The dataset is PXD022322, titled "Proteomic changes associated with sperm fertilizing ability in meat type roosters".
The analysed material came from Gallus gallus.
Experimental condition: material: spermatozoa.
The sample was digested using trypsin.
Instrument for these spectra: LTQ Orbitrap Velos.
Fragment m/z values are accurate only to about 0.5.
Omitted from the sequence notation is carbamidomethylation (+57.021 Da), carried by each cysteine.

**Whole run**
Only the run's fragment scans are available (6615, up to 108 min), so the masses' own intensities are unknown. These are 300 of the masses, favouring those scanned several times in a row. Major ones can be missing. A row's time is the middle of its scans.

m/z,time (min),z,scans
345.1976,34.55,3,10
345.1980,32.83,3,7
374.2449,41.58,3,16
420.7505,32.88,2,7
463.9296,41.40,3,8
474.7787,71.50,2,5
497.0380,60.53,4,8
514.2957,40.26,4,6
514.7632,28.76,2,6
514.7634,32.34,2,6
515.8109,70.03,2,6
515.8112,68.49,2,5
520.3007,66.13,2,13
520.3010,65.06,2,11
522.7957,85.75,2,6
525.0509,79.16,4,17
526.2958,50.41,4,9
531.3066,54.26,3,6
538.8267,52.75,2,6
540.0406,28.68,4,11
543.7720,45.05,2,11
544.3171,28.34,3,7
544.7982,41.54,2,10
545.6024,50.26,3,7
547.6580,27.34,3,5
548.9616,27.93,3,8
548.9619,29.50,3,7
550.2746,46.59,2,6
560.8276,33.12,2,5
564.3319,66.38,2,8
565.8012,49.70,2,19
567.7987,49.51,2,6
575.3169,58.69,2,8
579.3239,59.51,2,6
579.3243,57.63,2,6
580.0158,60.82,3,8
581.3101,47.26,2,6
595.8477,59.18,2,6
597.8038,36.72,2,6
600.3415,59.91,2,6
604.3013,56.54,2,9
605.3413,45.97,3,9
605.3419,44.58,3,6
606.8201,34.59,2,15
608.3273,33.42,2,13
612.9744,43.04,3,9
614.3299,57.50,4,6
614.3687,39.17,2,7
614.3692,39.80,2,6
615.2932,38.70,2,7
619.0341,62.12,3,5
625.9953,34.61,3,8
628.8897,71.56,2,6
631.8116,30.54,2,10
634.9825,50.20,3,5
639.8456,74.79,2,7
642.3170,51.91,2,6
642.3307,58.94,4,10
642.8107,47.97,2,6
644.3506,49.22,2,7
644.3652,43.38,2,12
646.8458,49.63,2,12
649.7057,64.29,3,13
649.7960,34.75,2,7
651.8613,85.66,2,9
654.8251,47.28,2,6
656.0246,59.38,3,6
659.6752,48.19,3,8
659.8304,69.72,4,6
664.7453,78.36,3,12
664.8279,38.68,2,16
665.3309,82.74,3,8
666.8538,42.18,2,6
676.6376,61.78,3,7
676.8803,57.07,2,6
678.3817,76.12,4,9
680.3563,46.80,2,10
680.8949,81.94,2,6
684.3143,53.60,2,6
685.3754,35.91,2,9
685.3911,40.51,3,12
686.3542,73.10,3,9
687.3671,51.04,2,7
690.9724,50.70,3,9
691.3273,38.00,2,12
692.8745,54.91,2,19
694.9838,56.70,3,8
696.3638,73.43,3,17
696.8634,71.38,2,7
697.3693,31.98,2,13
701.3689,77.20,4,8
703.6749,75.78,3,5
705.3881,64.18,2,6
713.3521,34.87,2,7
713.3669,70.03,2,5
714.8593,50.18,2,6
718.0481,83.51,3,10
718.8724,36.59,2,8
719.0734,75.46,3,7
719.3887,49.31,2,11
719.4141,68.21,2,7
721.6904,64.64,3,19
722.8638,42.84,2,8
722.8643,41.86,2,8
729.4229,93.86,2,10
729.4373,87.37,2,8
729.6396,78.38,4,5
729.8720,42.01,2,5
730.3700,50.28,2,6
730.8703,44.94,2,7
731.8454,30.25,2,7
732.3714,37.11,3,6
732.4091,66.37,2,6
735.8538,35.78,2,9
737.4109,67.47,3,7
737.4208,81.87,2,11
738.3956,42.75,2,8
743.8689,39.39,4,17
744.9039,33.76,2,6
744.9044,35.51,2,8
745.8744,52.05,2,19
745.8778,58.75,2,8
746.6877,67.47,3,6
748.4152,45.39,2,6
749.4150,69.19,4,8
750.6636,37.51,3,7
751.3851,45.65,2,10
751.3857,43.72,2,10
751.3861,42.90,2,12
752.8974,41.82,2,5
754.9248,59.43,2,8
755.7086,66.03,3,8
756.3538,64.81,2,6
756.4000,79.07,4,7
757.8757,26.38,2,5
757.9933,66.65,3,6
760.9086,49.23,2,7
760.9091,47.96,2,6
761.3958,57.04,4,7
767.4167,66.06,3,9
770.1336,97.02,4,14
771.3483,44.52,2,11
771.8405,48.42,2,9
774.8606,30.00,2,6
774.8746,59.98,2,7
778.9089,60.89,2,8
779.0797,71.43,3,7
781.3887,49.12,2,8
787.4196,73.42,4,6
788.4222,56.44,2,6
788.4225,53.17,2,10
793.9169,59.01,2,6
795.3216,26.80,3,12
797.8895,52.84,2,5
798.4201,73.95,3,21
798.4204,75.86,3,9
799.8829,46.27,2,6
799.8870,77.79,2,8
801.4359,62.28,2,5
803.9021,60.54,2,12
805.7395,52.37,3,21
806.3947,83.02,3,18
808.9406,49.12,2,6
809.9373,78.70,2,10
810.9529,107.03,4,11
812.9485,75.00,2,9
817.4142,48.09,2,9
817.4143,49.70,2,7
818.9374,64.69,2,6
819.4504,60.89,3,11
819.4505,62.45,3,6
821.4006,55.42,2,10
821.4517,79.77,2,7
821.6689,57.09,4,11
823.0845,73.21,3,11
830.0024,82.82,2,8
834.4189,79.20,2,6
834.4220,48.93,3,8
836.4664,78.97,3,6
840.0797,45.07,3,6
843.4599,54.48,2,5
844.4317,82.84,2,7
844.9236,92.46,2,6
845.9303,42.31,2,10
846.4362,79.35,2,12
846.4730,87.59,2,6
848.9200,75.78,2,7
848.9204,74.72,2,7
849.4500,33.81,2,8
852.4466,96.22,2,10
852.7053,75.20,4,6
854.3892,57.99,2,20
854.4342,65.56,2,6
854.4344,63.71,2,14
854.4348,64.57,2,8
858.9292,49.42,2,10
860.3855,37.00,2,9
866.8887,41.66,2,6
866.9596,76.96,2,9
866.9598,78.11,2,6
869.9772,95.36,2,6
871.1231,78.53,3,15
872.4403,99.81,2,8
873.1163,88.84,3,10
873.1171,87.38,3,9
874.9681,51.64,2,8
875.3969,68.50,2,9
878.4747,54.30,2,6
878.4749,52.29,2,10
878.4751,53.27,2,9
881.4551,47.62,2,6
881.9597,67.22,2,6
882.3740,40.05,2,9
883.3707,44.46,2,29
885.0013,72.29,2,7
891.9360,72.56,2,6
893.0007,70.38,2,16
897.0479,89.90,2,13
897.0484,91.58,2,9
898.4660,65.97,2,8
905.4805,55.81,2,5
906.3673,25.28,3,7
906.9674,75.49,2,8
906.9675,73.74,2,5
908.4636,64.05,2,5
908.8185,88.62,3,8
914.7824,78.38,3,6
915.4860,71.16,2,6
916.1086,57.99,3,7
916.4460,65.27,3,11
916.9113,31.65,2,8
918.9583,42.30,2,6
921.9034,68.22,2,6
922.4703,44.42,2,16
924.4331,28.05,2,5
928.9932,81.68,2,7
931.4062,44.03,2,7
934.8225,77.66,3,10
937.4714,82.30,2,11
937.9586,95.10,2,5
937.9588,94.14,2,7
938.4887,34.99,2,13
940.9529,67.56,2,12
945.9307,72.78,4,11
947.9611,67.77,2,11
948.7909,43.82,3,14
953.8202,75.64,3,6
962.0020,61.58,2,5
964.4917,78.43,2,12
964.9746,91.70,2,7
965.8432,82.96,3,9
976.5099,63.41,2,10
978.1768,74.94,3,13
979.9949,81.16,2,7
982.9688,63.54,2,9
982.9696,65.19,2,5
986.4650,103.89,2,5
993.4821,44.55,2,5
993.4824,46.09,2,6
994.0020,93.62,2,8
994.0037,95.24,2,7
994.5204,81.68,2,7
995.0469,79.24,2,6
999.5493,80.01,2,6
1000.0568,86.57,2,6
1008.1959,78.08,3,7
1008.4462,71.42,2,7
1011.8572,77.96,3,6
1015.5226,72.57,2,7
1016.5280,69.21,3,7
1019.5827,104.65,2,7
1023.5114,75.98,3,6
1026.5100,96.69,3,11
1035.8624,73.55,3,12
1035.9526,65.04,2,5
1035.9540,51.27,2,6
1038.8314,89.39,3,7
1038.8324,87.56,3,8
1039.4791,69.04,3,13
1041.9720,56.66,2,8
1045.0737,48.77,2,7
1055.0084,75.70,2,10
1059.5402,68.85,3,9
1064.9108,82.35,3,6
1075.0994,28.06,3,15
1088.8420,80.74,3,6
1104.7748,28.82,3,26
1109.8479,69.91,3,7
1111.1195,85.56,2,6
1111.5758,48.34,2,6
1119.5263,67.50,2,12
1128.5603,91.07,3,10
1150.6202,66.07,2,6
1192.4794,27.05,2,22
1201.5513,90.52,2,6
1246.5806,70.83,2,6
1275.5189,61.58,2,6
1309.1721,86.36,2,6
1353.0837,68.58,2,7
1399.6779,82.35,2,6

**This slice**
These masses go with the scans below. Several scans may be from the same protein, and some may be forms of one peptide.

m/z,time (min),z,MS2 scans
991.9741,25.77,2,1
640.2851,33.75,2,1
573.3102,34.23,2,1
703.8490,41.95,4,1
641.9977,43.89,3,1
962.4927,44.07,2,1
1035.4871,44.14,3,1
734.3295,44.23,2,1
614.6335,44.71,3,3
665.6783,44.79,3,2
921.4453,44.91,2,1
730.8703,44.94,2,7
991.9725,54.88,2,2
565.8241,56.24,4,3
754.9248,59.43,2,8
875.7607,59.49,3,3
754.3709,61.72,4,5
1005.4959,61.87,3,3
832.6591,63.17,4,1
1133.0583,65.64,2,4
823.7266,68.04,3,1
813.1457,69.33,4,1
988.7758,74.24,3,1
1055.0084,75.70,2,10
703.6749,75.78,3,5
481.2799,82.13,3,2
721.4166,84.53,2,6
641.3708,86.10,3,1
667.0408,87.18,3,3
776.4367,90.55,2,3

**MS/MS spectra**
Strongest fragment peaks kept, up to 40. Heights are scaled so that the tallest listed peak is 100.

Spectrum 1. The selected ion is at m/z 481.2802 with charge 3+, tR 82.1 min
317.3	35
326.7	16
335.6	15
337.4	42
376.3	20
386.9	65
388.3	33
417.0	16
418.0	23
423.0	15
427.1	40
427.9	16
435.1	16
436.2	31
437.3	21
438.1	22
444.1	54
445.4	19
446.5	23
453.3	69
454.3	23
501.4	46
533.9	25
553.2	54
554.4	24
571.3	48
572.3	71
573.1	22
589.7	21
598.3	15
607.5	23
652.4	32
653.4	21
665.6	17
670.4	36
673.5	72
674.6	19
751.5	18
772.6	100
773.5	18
Peak identities: y(3) 317.3, y(7)²⁺ 337.4, b(7)-H2O²⁺ 376.3, y(8)²⁺ 386.9, y(4) 388.3, y(9)²⁺ or b(8)²⁺ 436.2, y(5) 501.4, b(5) 571.3, y(6) 572.3, y(6) M+1 573.1, y(12)²⁺ 607.5, b(6)-H2O 652.4, b(6) 670.4, y(7) 673.5, y(7) M+1 674.6, b(7)-H2O 751.5, y(8) 772.6, y(8) M+1 773.5
Peptide call: EVENVVVTALAGLK
Confidence: firm, 99%
Source protein: Creatine kinase S-type, mitochondrial (CKMT2, P11009)

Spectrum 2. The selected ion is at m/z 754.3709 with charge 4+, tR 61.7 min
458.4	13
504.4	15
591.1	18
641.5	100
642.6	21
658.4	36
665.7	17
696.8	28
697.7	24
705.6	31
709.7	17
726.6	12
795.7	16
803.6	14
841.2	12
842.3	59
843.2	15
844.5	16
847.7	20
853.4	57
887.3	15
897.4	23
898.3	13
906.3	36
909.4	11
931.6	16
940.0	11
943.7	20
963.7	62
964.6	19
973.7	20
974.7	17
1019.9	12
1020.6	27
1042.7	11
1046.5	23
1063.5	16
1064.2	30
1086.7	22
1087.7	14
Peak identities: b(4) 458.4, y(4) 504.4, y(11)²⁺ 591.1, y(5) 641.5, y(5) M+1 642.6, y(13)²⁺ 705.6, b(14)²⁺ 803.6, y(15)²⁺ 842.3, y(23)³⁺ 853.4, y(16)²⁺ 906.3, y(8) 909.4, y(17)²⁺ 963.7, y(18)²⁺ 1019.9, y(19)²⁺ 1063.5
Peptide call: DKLTPNGYSLDQCIQTGVDNPGHPFIK
Confidence: firm, 99%
Source protein: Creatine kinase S-type, mitochondrial (CKMT2, P11009)

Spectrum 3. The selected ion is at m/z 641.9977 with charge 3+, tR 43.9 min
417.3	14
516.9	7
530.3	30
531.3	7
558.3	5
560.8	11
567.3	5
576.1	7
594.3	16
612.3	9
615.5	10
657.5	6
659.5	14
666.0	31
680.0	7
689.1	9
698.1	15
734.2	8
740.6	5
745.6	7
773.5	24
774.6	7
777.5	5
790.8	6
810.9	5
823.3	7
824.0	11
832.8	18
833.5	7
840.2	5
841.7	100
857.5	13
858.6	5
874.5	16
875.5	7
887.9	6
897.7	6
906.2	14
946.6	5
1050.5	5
Peak identities: y(3) 417.3, b(10)-H2O²⁺ 516.9, y(4) 530.3, y(4) M+1 531.3, b(11)-H2O²⁺ 567.3, b(5) 594.3, y(5) 659.5, y(12)²⁺ 666.0, b(13)-H2O²⁺ 689.1, b(13)²⁺ 698.1, y(6) 773.5, y(6) M+1 774.6, y(14)²⁺ 790.8, b(15)²⁺ 810.9, y(15)²⁺ 841.7, y(7)-NH3 857.5, y(7)-NH3 M+1 858.6, y(7) 874.5, y(16)²⁺ 906.2, b(10) 1050.5
Peptide call: LETLHPGNSTTNEILER
Confidence: firm, 99%
Source protein: Sperm acrosome associated 9 (SPACA9, A0A8V1AHR8)

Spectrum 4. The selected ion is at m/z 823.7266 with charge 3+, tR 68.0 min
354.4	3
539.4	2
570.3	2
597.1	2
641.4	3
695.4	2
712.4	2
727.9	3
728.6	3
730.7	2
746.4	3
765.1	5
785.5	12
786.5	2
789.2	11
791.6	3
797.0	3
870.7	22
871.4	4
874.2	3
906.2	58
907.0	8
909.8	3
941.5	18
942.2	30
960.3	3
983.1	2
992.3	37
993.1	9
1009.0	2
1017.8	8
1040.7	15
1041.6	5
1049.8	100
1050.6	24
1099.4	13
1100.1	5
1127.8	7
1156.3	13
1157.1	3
Peak identities: b(8)-H2O 641.4, b(9)-H2O 712.4, y(12)²⁺ 727.9, y(13)²⁺ 785.5, b(17)²⁺ 797.0, y(15)²⁺ 870.7, y(16)²⁺ 906.2, y(17)²⁺ 941.5, y(18)²⁺ 992.3, y(19)-H2O²⁺ 1040.7, y(19)²⁺ 1049.8, y(20)²⁺ 1099.4, y(21)²⁺ 1127.8, y(22)²⁺ 1156.3
Peptide call: GTGGVDTAAVADVYDISNLDRM[Oxidation]GR
Confidence: firm, 99%
Source protein: Creatine kinase S-type, mitochondrial (CKMT2, P11009)

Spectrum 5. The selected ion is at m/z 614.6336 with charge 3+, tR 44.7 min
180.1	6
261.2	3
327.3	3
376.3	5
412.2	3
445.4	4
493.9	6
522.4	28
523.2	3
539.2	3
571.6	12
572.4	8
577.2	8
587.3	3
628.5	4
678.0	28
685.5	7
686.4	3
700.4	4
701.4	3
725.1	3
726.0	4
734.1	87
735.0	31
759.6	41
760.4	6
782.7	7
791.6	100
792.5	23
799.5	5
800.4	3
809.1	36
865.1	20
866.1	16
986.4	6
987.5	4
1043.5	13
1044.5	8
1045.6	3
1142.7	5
Peak identities: b(2) 261.2, y(3)-H2O 327.3, b(3) 376.3, y(8)²⁺ 493.9, y(9)²⁺ 522.4, y(10)²⁺ or y(15)-NH3³⁺ 571.6, y(15)³⁺ 577.2, b(5) 587.3, y(11)²⁺ 628.5, y(12)²⁺ 685.5, b(6) 700.4, y(13)²⁺ 734.1, y(14)²⁺ 791.6, b(7) 799.5, b(7) M+1 800.4, y(15)²⁺ 865.1, y(8) 986.4, y(8) M+1 987.5, y(9) 1043.5, y(9) M+1 1044.5, y(10) 1142.7
Peptide call: IM[Oxidation]DPNIVGPEHYDVAR
Confidence: firm, 99%
Source protein: ATP synthase F(1) complex catalytic subunit beta, mitochondrial (ATP5F1B, Q5ZLC5)

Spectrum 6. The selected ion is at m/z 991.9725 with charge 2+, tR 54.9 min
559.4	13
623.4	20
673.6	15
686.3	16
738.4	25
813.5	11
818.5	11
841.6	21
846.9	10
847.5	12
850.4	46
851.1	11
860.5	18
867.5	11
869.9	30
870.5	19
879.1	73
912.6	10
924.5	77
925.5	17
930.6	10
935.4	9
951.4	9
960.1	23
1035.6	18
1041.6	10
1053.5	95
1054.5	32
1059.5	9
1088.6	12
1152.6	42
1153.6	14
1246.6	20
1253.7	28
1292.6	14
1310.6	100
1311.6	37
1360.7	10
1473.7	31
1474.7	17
Peak identities: y(5) 623.4, b(6) 673.6, y(6) 738.4, b(8)-H2O 813.5, y(15)-H2O²⁺ 841.6, y(15)²⁺ or y(7)-NH3 850.4, y(7) 867.5, y(16)²⁺ 879.1, b(9)-H2O 912.6, y(8) 924.5, y(8) M+1 925.5, b(9) 930.6, y(17)²⁺ 935.4, y(9)-H2O 1035.6, b(10)-H2O 1041.6, y(9) 1053.5, y(9) M+1 1054.5, b(10) 1059.5, a(11) 1088.6, y(10) 1152.6, y(10) M+1 1153.6, y(11) 1253.7, y(12) 1310.6, y(12) M+1 1311.6, b(13) 1360.7, y(13) 1473.7, y(13) M+1 1474.7
Peptide call: ILGPEYGTVEGEDTSM[Oxidation]LR
Confidence: firm, 99%
Source protein: Outer dynein arm docking complex subunit 2 (ARMC4, A0A8V0XG65)

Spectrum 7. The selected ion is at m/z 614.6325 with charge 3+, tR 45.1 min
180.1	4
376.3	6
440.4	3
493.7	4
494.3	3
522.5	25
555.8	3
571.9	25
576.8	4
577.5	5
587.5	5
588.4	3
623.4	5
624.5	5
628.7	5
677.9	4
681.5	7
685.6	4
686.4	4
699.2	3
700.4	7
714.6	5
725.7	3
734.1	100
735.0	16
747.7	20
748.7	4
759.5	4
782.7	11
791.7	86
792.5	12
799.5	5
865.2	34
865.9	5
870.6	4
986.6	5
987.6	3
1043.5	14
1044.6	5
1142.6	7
Same precursor as scan 5 and at about the same time. Recurring here: that scan's y(9), y(9)²⁺, y(10), y(11)²⁺, y(12)²⁺, y(13)²⁺, y(14)²⁺ and y(15)²⁺.
Peak identities: b(3) 376.3, y(9)²⁺ 522.5, y(10)²⁺ 571.9, y(5) 623.4, y(11)²⁺ 628.7, y(12)²⁺ 685.6, b(6) 700.4, y(13)²⁺ 734.1, y(14)-H2O²⁺ 782.7, y(14)²⁺ 791.7, b(7) 799.5, y(15)²⁺ 865.2, y(8) 986.6, y(8) M+1 987.6, y(9) 1043.5, y(9) M+1 1044.6, y(10) 1142.6
Peptide call: IM[Oxidation]DPNIVGPEHYDVAR
Confidence: firm, 99%
Source protein: ATP synthase F(1) complex catalytic subunit beta, mitochondrial (ATP5F1B, Q5ZLC5)

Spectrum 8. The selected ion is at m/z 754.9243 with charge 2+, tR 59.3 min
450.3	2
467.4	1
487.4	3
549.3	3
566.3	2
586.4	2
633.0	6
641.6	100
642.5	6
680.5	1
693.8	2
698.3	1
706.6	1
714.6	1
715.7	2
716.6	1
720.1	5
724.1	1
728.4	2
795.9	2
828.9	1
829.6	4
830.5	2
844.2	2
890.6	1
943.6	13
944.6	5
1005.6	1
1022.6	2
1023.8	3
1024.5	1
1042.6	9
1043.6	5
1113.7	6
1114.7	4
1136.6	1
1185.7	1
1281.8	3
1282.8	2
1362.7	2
Peak identities: b(5)-NH3 450.3, b(5) 467.4, y(4) 487.4, b(6)-NH3 549.3, b(6) 566.3, y(5) 586.4, y(12)²⁺ 641.6, b(7) 680.5, y(7) 829.6, y(7) M+1 830.5, y(8) 943.6, y(8) M+1 944.6, b(10) 1022.6, y(9) 1042.6, y(9) M+1 1043.6, y(10) 1113.7, y(10) M+1 1114.7, b(11) 1136.6, y(12) 1281.8, y(12) M+1 1282.8
Peptide call: LNPAAVNNEVNLLK
Confidence: firm, 99%
Source protein: Outer dynein arm docking complex subunit 2 (ARMC4, A0A8V0XG65)

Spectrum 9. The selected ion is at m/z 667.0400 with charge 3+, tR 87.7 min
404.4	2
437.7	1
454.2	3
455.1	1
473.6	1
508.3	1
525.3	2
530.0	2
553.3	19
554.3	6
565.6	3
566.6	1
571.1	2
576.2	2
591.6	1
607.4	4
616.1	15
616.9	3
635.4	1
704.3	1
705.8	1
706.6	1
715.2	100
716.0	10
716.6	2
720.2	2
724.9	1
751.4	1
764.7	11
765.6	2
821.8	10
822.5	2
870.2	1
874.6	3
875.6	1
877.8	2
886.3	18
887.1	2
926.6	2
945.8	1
Relative to scan 1, the neutral mass is about 557.28 Da heavier. Shifted by that mass, divided by the ion's charge: that scan's y(3) to 874.6 (y(9) here), y(7)²⁺ to 616.1 (y(13)²⁺ here), y(12)²⁺ to 886.3 (y(18)²⁺ here).
Peak identities: b(4)-H2O 454.2, b(4)-H2O M+1 455.1, y(11)²⁺ 530.0, b(5)-H2O 553.3, y(12)²⁺ 565.6, y(6) 576.2, y(13)²⁺ 616.1, y(15)²⁺ 715.2, y(16)²⁺ 764.7, y(17)²⁺ 821.8, y(9) 874.6, y(9) M+1 875.6, y(18)²⁺ 886.3
Peptide call: EVENVVVTALAGLKGDLSGK
Confidence: firm, 99%
Source protein: Creatine kinase S-type, mitochondrial (CKMT2, P11009)

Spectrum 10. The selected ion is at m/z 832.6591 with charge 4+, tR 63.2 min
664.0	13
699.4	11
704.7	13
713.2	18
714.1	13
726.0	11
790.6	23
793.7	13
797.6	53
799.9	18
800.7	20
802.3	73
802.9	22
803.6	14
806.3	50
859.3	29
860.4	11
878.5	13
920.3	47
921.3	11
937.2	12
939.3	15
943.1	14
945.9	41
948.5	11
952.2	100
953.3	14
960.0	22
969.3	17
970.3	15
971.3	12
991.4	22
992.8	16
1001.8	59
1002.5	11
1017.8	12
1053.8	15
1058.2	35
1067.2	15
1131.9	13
Peak identities: b(11)²⁺ 664.0, b(13)-H2O²⁺ 797.6, y(13)²⁺ 802.3, b(13)²⁺ 806.3, y(14)²⁺ 859.3, y(7) 878.5, b(15)²⁺ 920.3, y(23)³⁺ 945.9, y(15)²⁺ 952.2, y(16)²⁺ 1001.8, y(17)²⁺ 1058.2, y(18)²⁺ 1131.9
Peptide call: GIWHNNDKTFLVWINEEDHTRVISM[Oxidation]EK
Confidence: firm, 99%
Source protein: Creatine kinase S-type, mitochondrial (CKMT2, P11009)

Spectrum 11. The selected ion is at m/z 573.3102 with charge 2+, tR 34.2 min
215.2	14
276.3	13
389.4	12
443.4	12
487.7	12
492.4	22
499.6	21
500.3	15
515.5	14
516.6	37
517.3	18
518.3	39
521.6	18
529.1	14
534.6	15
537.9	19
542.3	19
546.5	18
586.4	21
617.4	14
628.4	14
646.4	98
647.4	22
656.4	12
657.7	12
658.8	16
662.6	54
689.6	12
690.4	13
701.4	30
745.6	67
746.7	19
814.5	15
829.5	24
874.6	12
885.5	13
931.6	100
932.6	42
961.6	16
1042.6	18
Peak identities: b(2) 215.2, y(2) 276.3, y(3) 389.4, y(9)²⁺ 516.6, y(4) 518.3, b(6) or y(5)-H2O 628.4, y(5) 646.4, y(5) M+1 647.4, y(6) 745.6, y(6) M+1 746.7, y(7) 874.6, y(8) 931.6, y(8) M+1 932.6
Peptide call: LTGEVQEITR
Confidence: firm, 99%
Source protein: Tektin (TEKT1, A0A8V1AN17)

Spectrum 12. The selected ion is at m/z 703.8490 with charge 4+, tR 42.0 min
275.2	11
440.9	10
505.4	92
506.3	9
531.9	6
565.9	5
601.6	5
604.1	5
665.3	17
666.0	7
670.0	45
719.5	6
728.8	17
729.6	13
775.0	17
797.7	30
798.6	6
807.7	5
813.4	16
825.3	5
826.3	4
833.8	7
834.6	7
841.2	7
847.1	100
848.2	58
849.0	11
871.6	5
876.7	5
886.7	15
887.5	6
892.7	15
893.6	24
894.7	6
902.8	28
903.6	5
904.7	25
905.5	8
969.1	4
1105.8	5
Peak identities: b(2) 275.2, y(7)²⁺ 440.9, y(8)²⁺ 505.4, y(14)³⁺ 565.9, b(12)-H2O²⁺ 670.0, b(6) 719.5, y(12)²⁺ 728.8, y(20)³⁺ 775.0, y(13)²⁺ 797.7, y(21)³⁺ 813.4, y(22)³⁺ 847.1, y(23)³⁺ 892.7, b(16)-H2O²⁺ 893.6, b(16)²⁺ 902.8, y(15)²⁺ 904.7
Peptide call: HHTDLDASKITHGQFDERYVLSSR
Confidence: firm, 99%
Source protein: Creatine kinase S-type, mitochondrial (CKMT2, P11009)

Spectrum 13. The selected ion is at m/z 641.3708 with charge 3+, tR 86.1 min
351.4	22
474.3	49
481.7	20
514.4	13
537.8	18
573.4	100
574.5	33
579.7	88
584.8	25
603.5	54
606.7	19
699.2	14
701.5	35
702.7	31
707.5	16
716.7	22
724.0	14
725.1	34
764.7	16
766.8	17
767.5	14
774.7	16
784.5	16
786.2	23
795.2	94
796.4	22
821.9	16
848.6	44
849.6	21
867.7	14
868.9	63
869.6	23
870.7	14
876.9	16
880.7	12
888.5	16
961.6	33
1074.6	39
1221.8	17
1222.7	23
Peak identities: y(6)²⁺ 351.4, y(4) 474.3, y(8)²⁺ or b(9)²⁺ 481.7, b(10)²⁺ 537.8, y(5) 573.4, y(5) M+1 574.5, y(15)³⁺ 579.7, y(10)²⁺ 603.5, y(6) 701.5, b(13)²⁺ 725.1, y(13)²⁺ 766.8, y(14)-H2O²⁺ 786.2, y(14)²⁺ 795.2, y(7) 848.6, y(7) M+1 849.6, y(15)²⁺ 868.9, y(8) or b(9) 961.6, b(10) 1074.6, b(11) 1221.8
Peptide call: DAFGGRLPFLFKVLSVR
Confidence: firm, 99%
Source protein: Mannose-6-phosphate isomerase (MPI, A0A1D5Q008)

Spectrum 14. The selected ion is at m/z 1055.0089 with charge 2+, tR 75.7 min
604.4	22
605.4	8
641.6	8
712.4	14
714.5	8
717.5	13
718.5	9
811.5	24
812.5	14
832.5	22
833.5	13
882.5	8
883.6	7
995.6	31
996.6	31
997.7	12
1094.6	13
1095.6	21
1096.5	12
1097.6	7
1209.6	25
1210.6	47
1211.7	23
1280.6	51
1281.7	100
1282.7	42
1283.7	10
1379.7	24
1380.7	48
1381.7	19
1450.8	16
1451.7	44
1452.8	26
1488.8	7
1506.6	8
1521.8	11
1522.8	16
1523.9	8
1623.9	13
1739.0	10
Peak identities: y(5) 604.4, y(5) M+1 605.4, b(9)-H2O 712.4, y(6) 717.5, b(10)-H2O 811.5, b(10)-H2O M+1 812.5, y(7) 832.5, y(7) M+1 833.5, b(11)-H2O 882.5, y(8) 995.6, y(9) 1094.6, y(10) 1209.6, y(11) 1280.6, y(12) 1379.7, y(13) 1450.8, b(16)-NH3 1488.8, y(14) 1521.8
Peptide call: GTGGVDTAAVADVYDISNLDR
Confidence: firm, 99%
Source protein: Creatine kinase S-type, mitochondrial (CKMT2, P11009)

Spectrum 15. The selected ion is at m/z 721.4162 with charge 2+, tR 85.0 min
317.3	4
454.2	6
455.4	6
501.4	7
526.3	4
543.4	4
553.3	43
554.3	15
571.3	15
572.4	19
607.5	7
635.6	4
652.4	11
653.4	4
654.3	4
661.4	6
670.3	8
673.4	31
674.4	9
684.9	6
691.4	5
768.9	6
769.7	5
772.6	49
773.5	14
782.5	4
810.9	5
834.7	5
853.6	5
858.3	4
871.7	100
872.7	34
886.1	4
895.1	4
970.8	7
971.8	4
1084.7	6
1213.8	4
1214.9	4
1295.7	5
The same neutral mass as scan 1, in a different charge state, but 3 min later. Recurring here: that scan's b(5), b(6), y(3), y(5), y(6), y(7), y(8) and y(12)²⁺.
Peak identities: y(3) 317.3, b(4)-H2O 454.2, y(5) 501.4, b(5)-H2O 553.3, b(5) 571.3, y(6) 572.4, y(12)²⁺ 607.5, b(6)-H2O 652.4, b(6) 670.3, y(7) 673.4, y(7) M+1 674.4, y(8) 772.6, y(8) M+1 773.5, y(9) 871.7, y(9) M+1 872.7, y(10) 970.8, y(10) M+1 971.8, y(11) 1084.7, y(12) 1213.8, y(12) M+1 1214.9
Peptide call: EVENVVVTALAGLK
Confidence: firm, 99%
Source protein: Creatine kinase S-type, mitochondrial (CKMT2, P11009)

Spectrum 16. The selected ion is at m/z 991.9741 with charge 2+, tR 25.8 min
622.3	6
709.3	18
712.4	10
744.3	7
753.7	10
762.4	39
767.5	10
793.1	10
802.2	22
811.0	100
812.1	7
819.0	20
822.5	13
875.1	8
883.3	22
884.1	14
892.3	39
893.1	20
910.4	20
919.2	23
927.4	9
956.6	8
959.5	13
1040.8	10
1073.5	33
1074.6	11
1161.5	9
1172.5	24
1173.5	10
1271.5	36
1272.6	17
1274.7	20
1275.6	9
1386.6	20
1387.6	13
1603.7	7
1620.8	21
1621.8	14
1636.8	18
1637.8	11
Peak identities: y(5) 622.3, y(6) 709.3, b(6) 712.4, y(13)²⁺ 762.4, y(14)²⁺ 811.0, b(14)²⁺ 819.0, y(7) 822.5, y(15)²⁺ 892.3, b(8) 910.4, b(16)²⁺ 919.2, y(16)²⁺ 956.6, y(8) 959.5, y(9) 1073.5, y(9) M+1 1074.6, b(10) 1161.5, y(10) 1172.5, y(10) M+1 1173.5, y(11) 1271.5, y(11) M+1 1272.6, b(11) 1274.7, b(11) M+1 1275.6, y(12) 1386.6, y(12) M+1 1387.6, y(14)-NH3 1603.7, y(14) 1620.8, y(14) M+1 1621.8, b(14) 1636.8, b(14) M+1 1637.8
Peptide call: AKYPHDVVNHLSCDEAK
Confidence: firm, 99%
Source protein: Sperm acrosome associated 9 (SPACA9, A0A8V1AHR8)

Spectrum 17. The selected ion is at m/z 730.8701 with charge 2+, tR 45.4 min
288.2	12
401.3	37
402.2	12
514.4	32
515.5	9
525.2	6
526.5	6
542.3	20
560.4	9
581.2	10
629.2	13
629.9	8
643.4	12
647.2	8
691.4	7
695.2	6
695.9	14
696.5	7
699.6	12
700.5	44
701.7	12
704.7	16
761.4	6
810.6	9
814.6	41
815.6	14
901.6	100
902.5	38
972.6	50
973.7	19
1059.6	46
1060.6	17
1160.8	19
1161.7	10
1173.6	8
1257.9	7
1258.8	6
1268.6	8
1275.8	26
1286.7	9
Peak identities: y(2) 288.2, y(3) 401.3, b(4) 402.2, y(4) 514.4, y(4) M+1 515.5, b(6)-H2O 542.3, b(6) 560.4, y(11)²⁺ 581.2, y(5) 643.4, y(6) 700.5, b(8) 761.4, y(7) 814.6, y(7) M+1 815.6, y(8) 901.6, y(8) M+1 902.5, y(9) 972.6, y(9) M+1 973.7, y(10) 1059.6, b(11) 1060.6, y(11) 1160.8, y(11) M+1 1161.7, b(12) 1173.6, y(12)-H2O 1257.9, b(13)-H2O 1268.6, y(12) 1275.8, b(13) 1286.7
Peptide call: GQDTSASNGELLLR
Confidence: firm, 99%
Source protein: Mannose-6-phosphate isomerase (MPI, A0A1D5Q008)

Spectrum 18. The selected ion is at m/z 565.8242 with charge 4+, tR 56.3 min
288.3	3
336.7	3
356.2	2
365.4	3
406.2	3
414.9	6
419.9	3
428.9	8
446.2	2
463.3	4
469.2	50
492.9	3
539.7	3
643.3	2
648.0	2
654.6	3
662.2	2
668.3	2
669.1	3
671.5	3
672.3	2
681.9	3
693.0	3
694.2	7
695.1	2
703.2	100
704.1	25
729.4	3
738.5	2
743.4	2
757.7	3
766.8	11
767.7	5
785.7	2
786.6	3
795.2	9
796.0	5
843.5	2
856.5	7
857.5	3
Peak identities: y(4) 446.2, y(13)³⁺ 469.2, y(13)²⁺ 703.2, y(14)²⁺ 738.5, b(15)²⁺ or y(15)²⁺ 766.8, b(16)²⁺ 795.2, b(9) 856.5, b(9) M+1 857.5
Peptide call: GQKVLDSGAPIRIPVGPETLGR
Confidence: good, 90%
Source protein: ATP synthase F(1) complex catalytic subunit beta, mitochondrial (ATP5F1B, Q5ZLC5)

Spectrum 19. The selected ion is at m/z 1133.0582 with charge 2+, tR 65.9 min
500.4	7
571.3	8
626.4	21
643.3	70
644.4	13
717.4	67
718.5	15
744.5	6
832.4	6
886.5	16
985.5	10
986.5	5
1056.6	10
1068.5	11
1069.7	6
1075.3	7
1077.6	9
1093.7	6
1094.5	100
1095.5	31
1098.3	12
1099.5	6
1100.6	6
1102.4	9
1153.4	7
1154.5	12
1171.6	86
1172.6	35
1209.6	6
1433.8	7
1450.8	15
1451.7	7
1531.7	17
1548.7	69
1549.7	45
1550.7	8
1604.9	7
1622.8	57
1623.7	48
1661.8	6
Compared with scan 14, the neutral mass is about 156.10 Da heavier. Recurring here: scan 14's y(6), y(7), y(9), y(10) and y(13).
Peak identities: b(7)-NH3 626.4, b(7) 643.3, b(7) M+1 644.4, y(6) 717.4, y(6) M+1 718.5, b(8) 744.5, y(7) 832.4, b(10) 886.5, b(11) 985.5, b(11) M+1 986.5, b(12) 1056.6, y(9)-NH3 1077.6, y(9) 1094.5, y(9) M+1 1095.5, b(13)-H2O 1153.4, b(13)-NH3 1154.5, b(13) 1171.6, b(13) M+1 1172.6, y(10) 1209.6, y(13) 1450.8, y(13) M+1 1451.7, b(16)-NH3 1531.7, b(16) 1548.7, b(16) M+1 1549.7, y(15)-H2O 1604.9, y(15) 1622.8, y(15) M+1 1623.7, b(17) 1661.8
Peptide call: RGTGGVDTAAVADVYDISNLDR
Confidence: good, 90%
Source protein: Creatine kinase S-type, mitochondrial (CKMT2, P11009)

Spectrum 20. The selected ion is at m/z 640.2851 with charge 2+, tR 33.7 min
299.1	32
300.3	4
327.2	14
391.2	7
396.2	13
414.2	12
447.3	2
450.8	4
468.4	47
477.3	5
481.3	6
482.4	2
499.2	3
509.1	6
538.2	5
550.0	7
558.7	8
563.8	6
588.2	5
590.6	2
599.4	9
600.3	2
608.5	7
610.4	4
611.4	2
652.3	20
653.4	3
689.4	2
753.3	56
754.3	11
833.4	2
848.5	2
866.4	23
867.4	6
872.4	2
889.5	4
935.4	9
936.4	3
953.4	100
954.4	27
Peak identities: a(2) 299.1, b(2) 327.2, y(3) 391.2, b(3)-H2O 396.2, b(3) 414.2, y(8)-H2O²⁺ 468.4, y(8)²⁺ 477.3, a(4) 499.2, y(4) 538.2, b(5)-H2O 610.4, y(5) 652.3, y(5) M+1 653.4, y(6) 753.3, y(6) M+1 754.3, y(7)-H2O 848.5, y(7) 866.4, y(7) M+1 867.4, b(7)-NH3 872.4, b(7) 889.5, y(8)-H2O 935.4, y(8) 953.4, y(8) M+1 954.4
Peptide call: YYSLTNM[Oxidation]SER
Confidence: firm, 99%
Source protein: Creatine kinase S-type, mitochondrial (CKMT2, P11009)

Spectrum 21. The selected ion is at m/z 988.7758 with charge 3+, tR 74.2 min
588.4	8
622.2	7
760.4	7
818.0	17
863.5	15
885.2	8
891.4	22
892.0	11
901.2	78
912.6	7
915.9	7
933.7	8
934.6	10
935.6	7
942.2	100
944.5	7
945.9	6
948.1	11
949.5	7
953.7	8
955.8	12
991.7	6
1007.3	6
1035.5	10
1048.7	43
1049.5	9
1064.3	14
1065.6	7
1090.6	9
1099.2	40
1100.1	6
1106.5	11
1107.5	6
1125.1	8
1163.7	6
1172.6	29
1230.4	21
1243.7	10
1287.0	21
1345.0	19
Peak identities: y(6) 588.4, y(14)²⁺ 760.4, y(15)²⁺ 818.0, y(8) 863.5, y(16)²⁺ 891.4, y(9) 934.6, y(9) M+1 935.6, y(17)²⁺ 942.2, y(25)³⁺ 945.9, y(18)²⁺ 991.7, y(10) 1035.5, y(19)²⁺ 1048.7, b(9)-H2O 1064.3, y(20)²⁺ 1099.2, y(11) 1106.5, y(11) M+1 1107.5, b(19)²⁺ 1125.1, y(21)-H2O²⁺ 1163.7, y(21)²⁺ 1172.6, y(22)²⁺ 1230.4, y(12) 1243.7, y(23)²⁺ 1287.0, y(24)²⁺ 1345.0
Peptide call: EM[Oxidation]DNDM[Oxidation]TNVTFDYLHATAFQGTALAR
Confidence: firm, 99%
Source protein: Cytochrome b-c1 complex subunit 1, mitochondrial (UQCRC1, A0A8V1A3B4)

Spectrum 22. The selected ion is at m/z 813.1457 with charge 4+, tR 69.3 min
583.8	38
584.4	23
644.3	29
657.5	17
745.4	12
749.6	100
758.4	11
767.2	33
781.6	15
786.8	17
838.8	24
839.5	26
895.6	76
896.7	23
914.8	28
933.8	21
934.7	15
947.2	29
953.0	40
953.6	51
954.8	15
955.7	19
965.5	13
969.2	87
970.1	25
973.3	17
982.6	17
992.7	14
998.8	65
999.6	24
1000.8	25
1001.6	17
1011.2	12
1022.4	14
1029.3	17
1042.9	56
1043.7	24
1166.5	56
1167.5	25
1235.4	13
Peak identities: y(13)²⁺ 583.8, y(7) 644.3, y(14)²⁺ 657.5, y(8) 781.6, y(10) or b(18)²⁺ 895.6, y(29)³⁺ 953.0, y(11)-NH3 965.5, b(19)²⁺ 969.2, y(19)²⁺ 973.3, y(11) 982.6, y(30)³⁺ 998.8, y(31)³⁺ 1022.4, b(20)²⁺ 1042.9, y(13) 1166.5, y(13) M+1 1167.5, b(25)²⁺ 1235.4
Peptide call: NAAHGPDSVASAARELELFFPSSGGHGPANSAK
Confidence: good, 90%
Source protein: Nucleoside diphosphate kinase homolog 7 (NME7, A0A8V0XQQ4)

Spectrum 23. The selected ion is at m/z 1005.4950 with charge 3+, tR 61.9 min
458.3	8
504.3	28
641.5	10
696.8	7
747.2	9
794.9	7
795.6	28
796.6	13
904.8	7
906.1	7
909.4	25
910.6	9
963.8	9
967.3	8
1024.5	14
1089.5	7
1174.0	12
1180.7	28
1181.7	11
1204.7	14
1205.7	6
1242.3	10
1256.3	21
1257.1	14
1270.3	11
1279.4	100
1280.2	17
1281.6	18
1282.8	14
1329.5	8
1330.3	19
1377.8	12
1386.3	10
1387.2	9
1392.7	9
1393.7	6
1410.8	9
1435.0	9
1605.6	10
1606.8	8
Same neutral mass as scan 2, at another charge and at about the same time. The peaks in common include that scan's b(4), y(4), y(8), y(16)²⁺ and y(17)²⁺.
Peak identities: b(4) 458.3, y(4) 504.3, y(5) or y(12)²⁺ 641.5, b(13)²⁺ 747.2, y(7) 795.6, y(7) M+1 796.6, y(16)²⁺ 906.1, y(8) 909.4, y(8) M+1 910.6, y(17)²⁺ 963.8, y(26)³⁺ 967.3, y(9) 1024.5, b(10) 1089.5, y(21)²⁺ 1174.0, y(11) 1180.7, y(11) M+1 1181.7, b(11) 1204.7, b(11) M+1 1205.7, b(23)²⁺ 1256.3, y(23)-H2O²⁺ 1270.3, y(23)²⁺ 1279.4, y(12) 1281.6, y(12) M+1 1282.8, y(24)²⁺ 1329.5, y(25)²⁺ 1386.3, y(13)-NH3 1392.7, y(13)-NH3 M+1 1393.7, b(26)²⁺ 1435.0, b(14) 1605.6
Peptide call: DKLTPNGYSLDQCIQTGVDNPGHPFIK
Confidence: firm, 99%
Source protein: Creatine kinase S-type, mitochondrial (CKMT2, P11009)

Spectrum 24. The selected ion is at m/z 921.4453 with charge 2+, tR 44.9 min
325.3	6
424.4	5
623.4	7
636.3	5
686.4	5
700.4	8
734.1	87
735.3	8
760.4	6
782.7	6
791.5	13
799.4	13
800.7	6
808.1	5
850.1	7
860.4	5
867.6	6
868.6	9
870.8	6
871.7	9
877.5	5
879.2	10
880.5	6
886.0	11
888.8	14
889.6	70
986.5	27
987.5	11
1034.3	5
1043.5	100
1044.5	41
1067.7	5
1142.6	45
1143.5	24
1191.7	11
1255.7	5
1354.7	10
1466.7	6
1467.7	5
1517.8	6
Same neutral mass as scan 7, in a different charge state and at about the same time. Recurring here: scan 7's b(6), b(7), y(5), y(8), y(9), y(10), y(13)²⁺ and y(14)²⁺.
Peak identities: y(5) 623.4, b(6) 700.4, y(13)²⁺ 734.1, y(6) 760.4, y(14)²⁺ 791.5, b(7) 799.4, y(7) 889.6, y(8) 986.5, y(8) M+1 987.5, y(9) 1043.5, y(9) M+1 1044.5, y(10) 1142.6, y(10) M+1 1143.5, a(11) 1191.7, y(11) 1255.7, a(12) 1354.7, y(13) 1466.7, y(13) M+1 1467.7
Peptide call: IM[Oxidation]DPNIVGPEHYDVAR
Confidence: firm, 99%
Source protein: ATP synthase F(1) complex catalytic subunit beta, mitochondrial (ATP5F1B, Q5ZLC5)

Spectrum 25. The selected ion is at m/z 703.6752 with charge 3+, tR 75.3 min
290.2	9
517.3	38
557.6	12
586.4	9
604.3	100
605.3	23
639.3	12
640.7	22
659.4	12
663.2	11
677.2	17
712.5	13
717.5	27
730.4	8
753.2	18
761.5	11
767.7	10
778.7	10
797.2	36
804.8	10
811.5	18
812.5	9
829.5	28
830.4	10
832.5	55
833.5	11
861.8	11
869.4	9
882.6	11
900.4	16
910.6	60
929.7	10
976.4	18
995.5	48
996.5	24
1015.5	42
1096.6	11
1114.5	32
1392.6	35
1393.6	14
Same neutral mass as scan 14, at another charge and at about the same time. The peaks in common include scan 14's y(5), y(6), y(7) and y(8).
Peak identities: y(2) 290.2, y(4) 517.3, b(13)²⁺ 557.6, y(5)-H2O 586.4, y(5) 604.3, b(14)²⁺ 639.3, y(11)²⁺ 640.7, b(8) 659.4, b(9)-H2O 712.5, y(6) 717.5, b(9) 730.4, y(14)²⁺ 761.5, b(17)²⁺ 797.2, b(10) 829.5, b(10) M+1 830.4, y(7) 832.5, y(7) M+1 833.5, y(16)²⁺ 869.4, b(11) 900.4, b(19)²⁺ 910.6, y(19)²⁺ 976.4, y(8) 995.5, y(8) M+1 996.5, b(12) 1015.5, b(13)-H2O 1096.6, b(13) 1114.5, b(15) 1392.6, b(15) M+1 1393.6
Peptide call: GTGGVDTAAVADVYDISNLDR
Confidence: firm, 99%
Source protein: Creatine kinase S-type, mitochondrial (CKMT2, P11009)

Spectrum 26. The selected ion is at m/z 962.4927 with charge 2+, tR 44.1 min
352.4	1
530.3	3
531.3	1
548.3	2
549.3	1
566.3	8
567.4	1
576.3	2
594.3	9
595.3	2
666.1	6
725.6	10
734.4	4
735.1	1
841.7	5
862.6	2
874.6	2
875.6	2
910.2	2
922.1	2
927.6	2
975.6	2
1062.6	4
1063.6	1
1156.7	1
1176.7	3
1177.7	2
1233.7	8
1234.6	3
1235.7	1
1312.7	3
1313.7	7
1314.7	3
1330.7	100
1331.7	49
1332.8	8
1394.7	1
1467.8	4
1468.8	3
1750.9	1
Same neutral mass as scan 3, at another charge and at about the same time. Recurring here: that scan's b(5), y(4), y(7), y(12)²⁺ and y(15)²⁺.
Peak identities: y(4) 530.3, y(4) M+1 531.3, a(5) 566.3, b(5)-H2O 576.3, b(5) 594.3, b(5) M+1 595.3, y(12)²⁺ 666.1, y(13)-H2O²⁺ 725.6, y(13)²⁺ 734.4, y(15)²⁺ 841.7, b(8) 862.6, y(7) 874.6, y(9) 1062.6, y(9) M+1 1063.6, y(10) 1176.7, y(10) M+1 1177.7, y(11) 1233.7, y(11) M+1 1234.6, y(12)-H2O 1312.7, y(12)-NH3 1313.7, y(12)-NH3 M+1 1314.7, y(12) 1330.7, y(12) M+1 1331.7, b(13) 1394.7, y(13) 1467.8, y(13) M+1 1468.8
Peptide call: LETLHPGNSTTNEILER
Confidence: firm, 99%
Source protein: Sperm acrosome associated 9 (SPACA9, A0A8V1AHR8)

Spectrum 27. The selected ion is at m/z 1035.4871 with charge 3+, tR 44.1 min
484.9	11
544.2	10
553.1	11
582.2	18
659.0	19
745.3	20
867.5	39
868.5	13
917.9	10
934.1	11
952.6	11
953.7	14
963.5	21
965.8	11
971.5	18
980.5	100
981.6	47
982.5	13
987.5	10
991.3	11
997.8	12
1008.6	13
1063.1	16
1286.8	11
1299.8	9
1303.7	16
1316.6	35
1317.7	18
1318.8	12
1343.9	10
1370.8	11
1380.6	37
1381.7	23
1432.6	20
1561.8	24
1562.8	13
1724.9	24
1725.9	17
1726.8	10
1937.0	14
Peak identities: y(8)²⁺ 484.9, y(7) or b(7) 867.5, y(23)³⁺ 917.9, a(8) 952.6, b(8)-NH3 or b(24)³⁺ 963.5, y(16)²⁺ 965.8, b(8) 980.5, b(8) M+1 981.6, y(18)²⁺ 1063.1, b(11)-NH3 1286.8, b(11) 1303.7, b(23)²⁺ 1370.8, y(12) 1380.6, y(12) M+1 1381.7, y(24)²⁺ or b(12) 1432.6, b(13) 1561.8, b(13) M+1 1562.8, b(14) 1724.9, b(14) M+1 1725.9, b(16) 1937.0
Peptide call: [Acetyl]-AQLNNQRLPPEEEYPDLSTHNNHM[Oxidation]AK
Confidence: good, 90%
Source protein: Isoform Ba-CK of Creatine kinase B-type (CKB, P05122-2) (or a close relative)

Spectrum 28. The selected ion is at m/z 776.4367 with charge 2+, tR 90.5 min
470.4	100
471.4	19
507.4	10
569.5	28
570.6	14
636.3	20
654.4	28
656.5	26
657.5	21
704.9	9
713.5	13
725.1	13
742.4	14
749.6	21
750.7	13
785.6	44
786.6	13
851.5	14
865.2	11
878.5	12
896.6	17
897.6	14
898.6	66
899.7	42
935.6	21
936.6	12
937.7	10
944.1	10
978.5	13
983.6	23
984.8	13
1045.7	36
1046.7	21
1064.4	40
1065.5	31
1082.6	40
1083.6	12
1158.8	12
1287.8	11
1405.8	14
Peak identities: y(4) 470.4, y(4) M+1 471.4, b(4) 507.4, y(5) 569.5, y(5) M+1 570.6, b(5)-H2O 636.3, b(5) 654.4, y(6) 656.5, y(7) 785.6, y(7) M+1 786.6, b(7)-H2O 878.5, b(7) 896.6, y(8) 898.6, y(8) M+1 899.7, b(8) 983.6, y(9) 1045.7, y(9) M+1 1046.7, b(9) 1082.6, b(9) M+1 1083.6, y(10) 1158.8, y(11) 1287.8, b(12) 1405.8
Peptide call: TYELFIESVPLLK
Confidence: firm, 99%
Source protein: cAMP-dependent protein kinase type II regulatory subunit (PRKAR2A, A0A8V0Z8R3)

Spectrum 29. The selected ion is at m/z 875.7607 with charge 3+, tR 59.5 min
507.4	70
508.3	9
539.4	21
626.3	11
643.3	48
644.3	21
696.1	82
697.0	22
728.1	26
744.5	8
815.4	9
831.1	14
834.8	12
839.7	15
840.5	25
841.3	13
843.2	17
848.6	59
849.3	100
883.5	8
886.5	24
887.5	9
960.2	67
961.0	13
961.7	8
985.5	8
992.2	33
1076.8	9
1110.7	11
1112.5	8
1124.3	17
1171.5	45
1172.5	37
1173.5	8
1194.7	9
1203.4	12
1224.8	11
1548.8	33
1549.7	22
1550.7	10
Against scan 19, the neutral mass is about 360.16 Da heavier. Shared peaks include scan 19's b(7), b(8), b(10), b(11), b(13) and b(16).
Peak identities: y(9)²⁺ 539.4, b(7)-NH3 626.3, b(7) 643.3, b(7) M+1 644.3, y(12)²⁺ 728.1, b(8) 744.5, b(9) 815.4, b(10) 886.5, b(10) M+1 887.5, b(11) 985.5, y(18)²⁺ 992.2, b(22)²⁺ 1124.3, b(13) 1171.5, b(13) M+1 1172.5, b(16) 1548.8, b(16) M+1 1549.7
Peptide call: RGTGGVDTAAVADVYDISNLDRM[Oxidation]GR
Confidence: good, 90%
Source protein: Creatine kinase S-type, mitochondrial (CKMT2, P11009)

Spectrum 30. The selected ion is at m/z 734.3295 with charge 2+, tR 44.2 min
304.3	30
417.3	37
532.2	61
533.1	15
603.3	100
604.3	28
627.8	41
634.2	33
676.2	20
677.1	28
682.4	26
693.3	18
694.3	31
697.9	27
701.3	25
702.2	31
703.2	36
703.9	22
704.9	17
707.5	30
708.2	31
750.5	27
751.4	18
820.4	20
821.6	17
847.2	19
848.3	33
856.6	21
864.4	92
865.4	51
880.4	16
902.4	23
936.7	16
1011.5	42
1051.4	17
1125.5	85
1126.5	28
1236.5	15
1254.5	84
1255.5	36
Peak identities: y(2) 304.3, y(3) 417.3, y(4) 532.2, y(4) M+1 533.1, y(5) 603.3, b(5) 604.3, y(10)²⁺ 627.8, b(6)-NH3 701.3, y(6) 750.5, b(7)-NH3 848.3, y(7) 864.4, y(8) 1011.5, b(9) 1051.4, y(9) 1125.5, y(9) M+1 1126.5, y(10)-H2O 1236.5, y(10) 1254.5, y(10) M+1 1255.5
Peptide call: NVENM[Oxidation]NFADIER
Confidence: firm, 99%
Source protein: Dihydrolipoyllysine-residue succinyltransferase component of 2-oxoglutarate dehydrogenase complex, mitochondrial (DLST, A0A1D5PQV3)

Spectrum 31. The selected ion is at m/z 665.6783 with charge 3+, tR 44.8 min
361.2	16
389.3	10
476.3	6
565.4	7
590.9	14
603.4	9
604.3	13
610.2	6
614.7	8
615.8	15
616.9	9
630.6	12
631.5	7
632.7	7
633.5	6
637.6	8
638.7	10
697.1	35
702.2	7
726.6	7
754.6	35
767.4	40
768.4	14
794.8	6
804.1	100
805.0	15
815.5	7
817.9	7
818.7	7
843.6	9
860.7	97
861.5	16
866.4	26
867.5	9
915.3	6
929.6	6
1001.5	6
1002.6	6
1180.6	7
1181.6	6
Peak identities: y(3) 361.2, b(3) 389.3, y(4) 476.3, b(10)²⁺ 565.4, y(10)²⁺ 590.9, b(5) 603.4, y(5) 604.3, y(12)²⁺ 697.1, y(13)²⁺ 754.6, y(6) 767.4, y(6) M+1 768.4, y(14)²⁺ 804.1, b(7) 815.5, b(14)²⁺ 817.9, y(15)²⁺ 860.7, y(7) 866.4, y(7) M+1 867.5, b(9) 1001.5, y(10) 1180.6, y(10) M+1 1181.6
Peptide call: M[Oxidation]KIVDVIGEKVYQDGER
Confidence: firm, 99%
Source protein: cAMP-dependent protein kinase type II regulatory subunit (PRKAR2A, A0A8V0Z8R3)

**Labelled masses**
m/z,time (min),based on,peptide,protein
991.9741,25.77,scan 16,AKYPHDVVNHLSCDEAK,SPACA9
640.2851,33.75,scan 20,YYSLTNM[Oxidation]SER,CKMT2
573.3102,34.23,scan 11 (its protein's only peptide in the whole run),LTGEVQEITR,TEKT1 (rests on one peptide)
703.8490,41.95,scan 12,HHTDLDASKITHGQFDERYVLSSR,CKMT2
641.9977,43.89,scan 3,LETLHPGNSTTNEILER,SPACA9
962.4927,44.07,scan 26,LETLHPGNSTTNEILER,SPACA9
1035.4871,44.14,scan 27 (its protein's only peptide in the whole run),[Acetyl]-AQLNNQRLPPEEEYPDLSTHNNHM[Oxidation]AK,CKB (or a close relative) (rests on one peptide)
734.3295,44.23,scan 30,NVENM[Oxidation]NFADIER,DLST
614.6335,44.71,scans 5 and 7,IM[Oxidation]DPNIVGPEHYDVAR,ATP5F1B
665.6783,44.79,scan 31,M[Oxidation]KIVDVIGEKVYQDGER,PRKAR2A
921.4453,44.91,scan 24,IM[Oxidation]DPNIVGPEHYDVAR,ATP5F1B
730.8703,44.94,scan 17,GQDTSASNGELLLR,MPI
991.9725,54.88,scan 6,ILGPEYGTVEGEDTSM[Oxidation]LR,ARMC4
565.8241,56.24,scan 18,GQKVLDSGAPIRIPVGPETLGR,ATP5F1B
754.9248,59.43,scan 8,LNPAAVNNEVNLLK,ARMC4
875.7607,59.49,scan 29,RGTGGVDTAAVADVYDISNLDRM[Oxidation]GR,CKMT2
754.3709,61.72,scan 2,DKLTPNGYSLDQCIQTGVDNPGHPFIK,CKMT2
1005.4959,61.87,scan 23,DKLTPNGYSLDQCIQTGVDNPGHPFIK,CKMT2
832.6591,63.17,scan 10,GIWHNNDKTFLVWINEEDHTRVISM[Oxidation]EK,CKMT2
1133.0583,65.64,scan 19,RGTGGVDTAAVADVYDISNLDR,CKMT2
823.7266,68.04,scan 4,GTGGVDTAAVADVYDISNLDRM[Oxidation]GR,CKMT2
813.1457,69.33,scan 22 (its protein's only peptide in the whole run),NAAHGPDSVASAARELELFFPSSGGHGPANSAK,NME7 (rests on one peptide)
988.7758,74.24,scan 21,EM[Oxidation]DNDM[Oxidation]TNVTFDYLHATAFQGTALAR,UQCRC1
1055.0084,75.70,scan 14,GTGGVDTAAVADVYDISNLDR,CKMT2
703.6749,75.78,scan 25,GTGGVDTAAVADVYDISNLDR,CKMT2
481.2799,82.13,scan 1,EVENVVVTALAGLK,CKMT2
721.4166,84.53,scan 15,EVENVVVTALAGLK,CKMT2
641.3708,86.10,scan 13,DAFGGRLPFLFKVLSVR,MPI
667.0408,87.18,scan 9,EVENVVVTALAGLKGDLSGK,CKMT2
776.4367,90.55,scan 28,TYELFIESVPLLK,PRKAR2A

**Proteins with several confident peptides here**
- Scans 1, 2, 4, 9, 10, 12, 14, 15, 19, 20, 23, 25 and 29: 10 peptides of Creatine kinase S-type, mitochondrial (CKMT2, P11009). These scans cover residues 78-104, 141-164, 187-216, 250-276 and 354-378 of its 419 residues.
- Scans 3, 16 and 26: 2 peptides of Sperm acrosome associated 9 (SPACA9, A0A8V1AHR8). These scans cover residues 83-99 and 115-131 of its 243 residues.
- Scans 5, 7, 18 and 24: 2 peptides of ATP synthase F(1) complex catalytic subunit beta, mitochondrial (ATP5F1B, Q5ZLC5). These scans cover residues 127-148 and 412-427 of its 533 residues.
- Scans 6 and 8: 2 peptides of Outer dynein arm docking complex subunit 2 (ARMC4, A0A8V0XG65). These scans cover residues 179-196 and 240-253 of its 1096 residues.
- Scans 13 and 17: 2 peptides of Mannose-6-phosphate isomerase (MPI, A0A1D5Q008). These scans cover residues 88-104 and 227-240 of its 423 residues.
- Scans 28 and 31: 2 peptides of cAMP-dependent protein kinase type II regulatory subunit (PRKAR2A, A0A8V0Z8R3). These scans cover residues 248-260 and 268-284 of its 389 residues.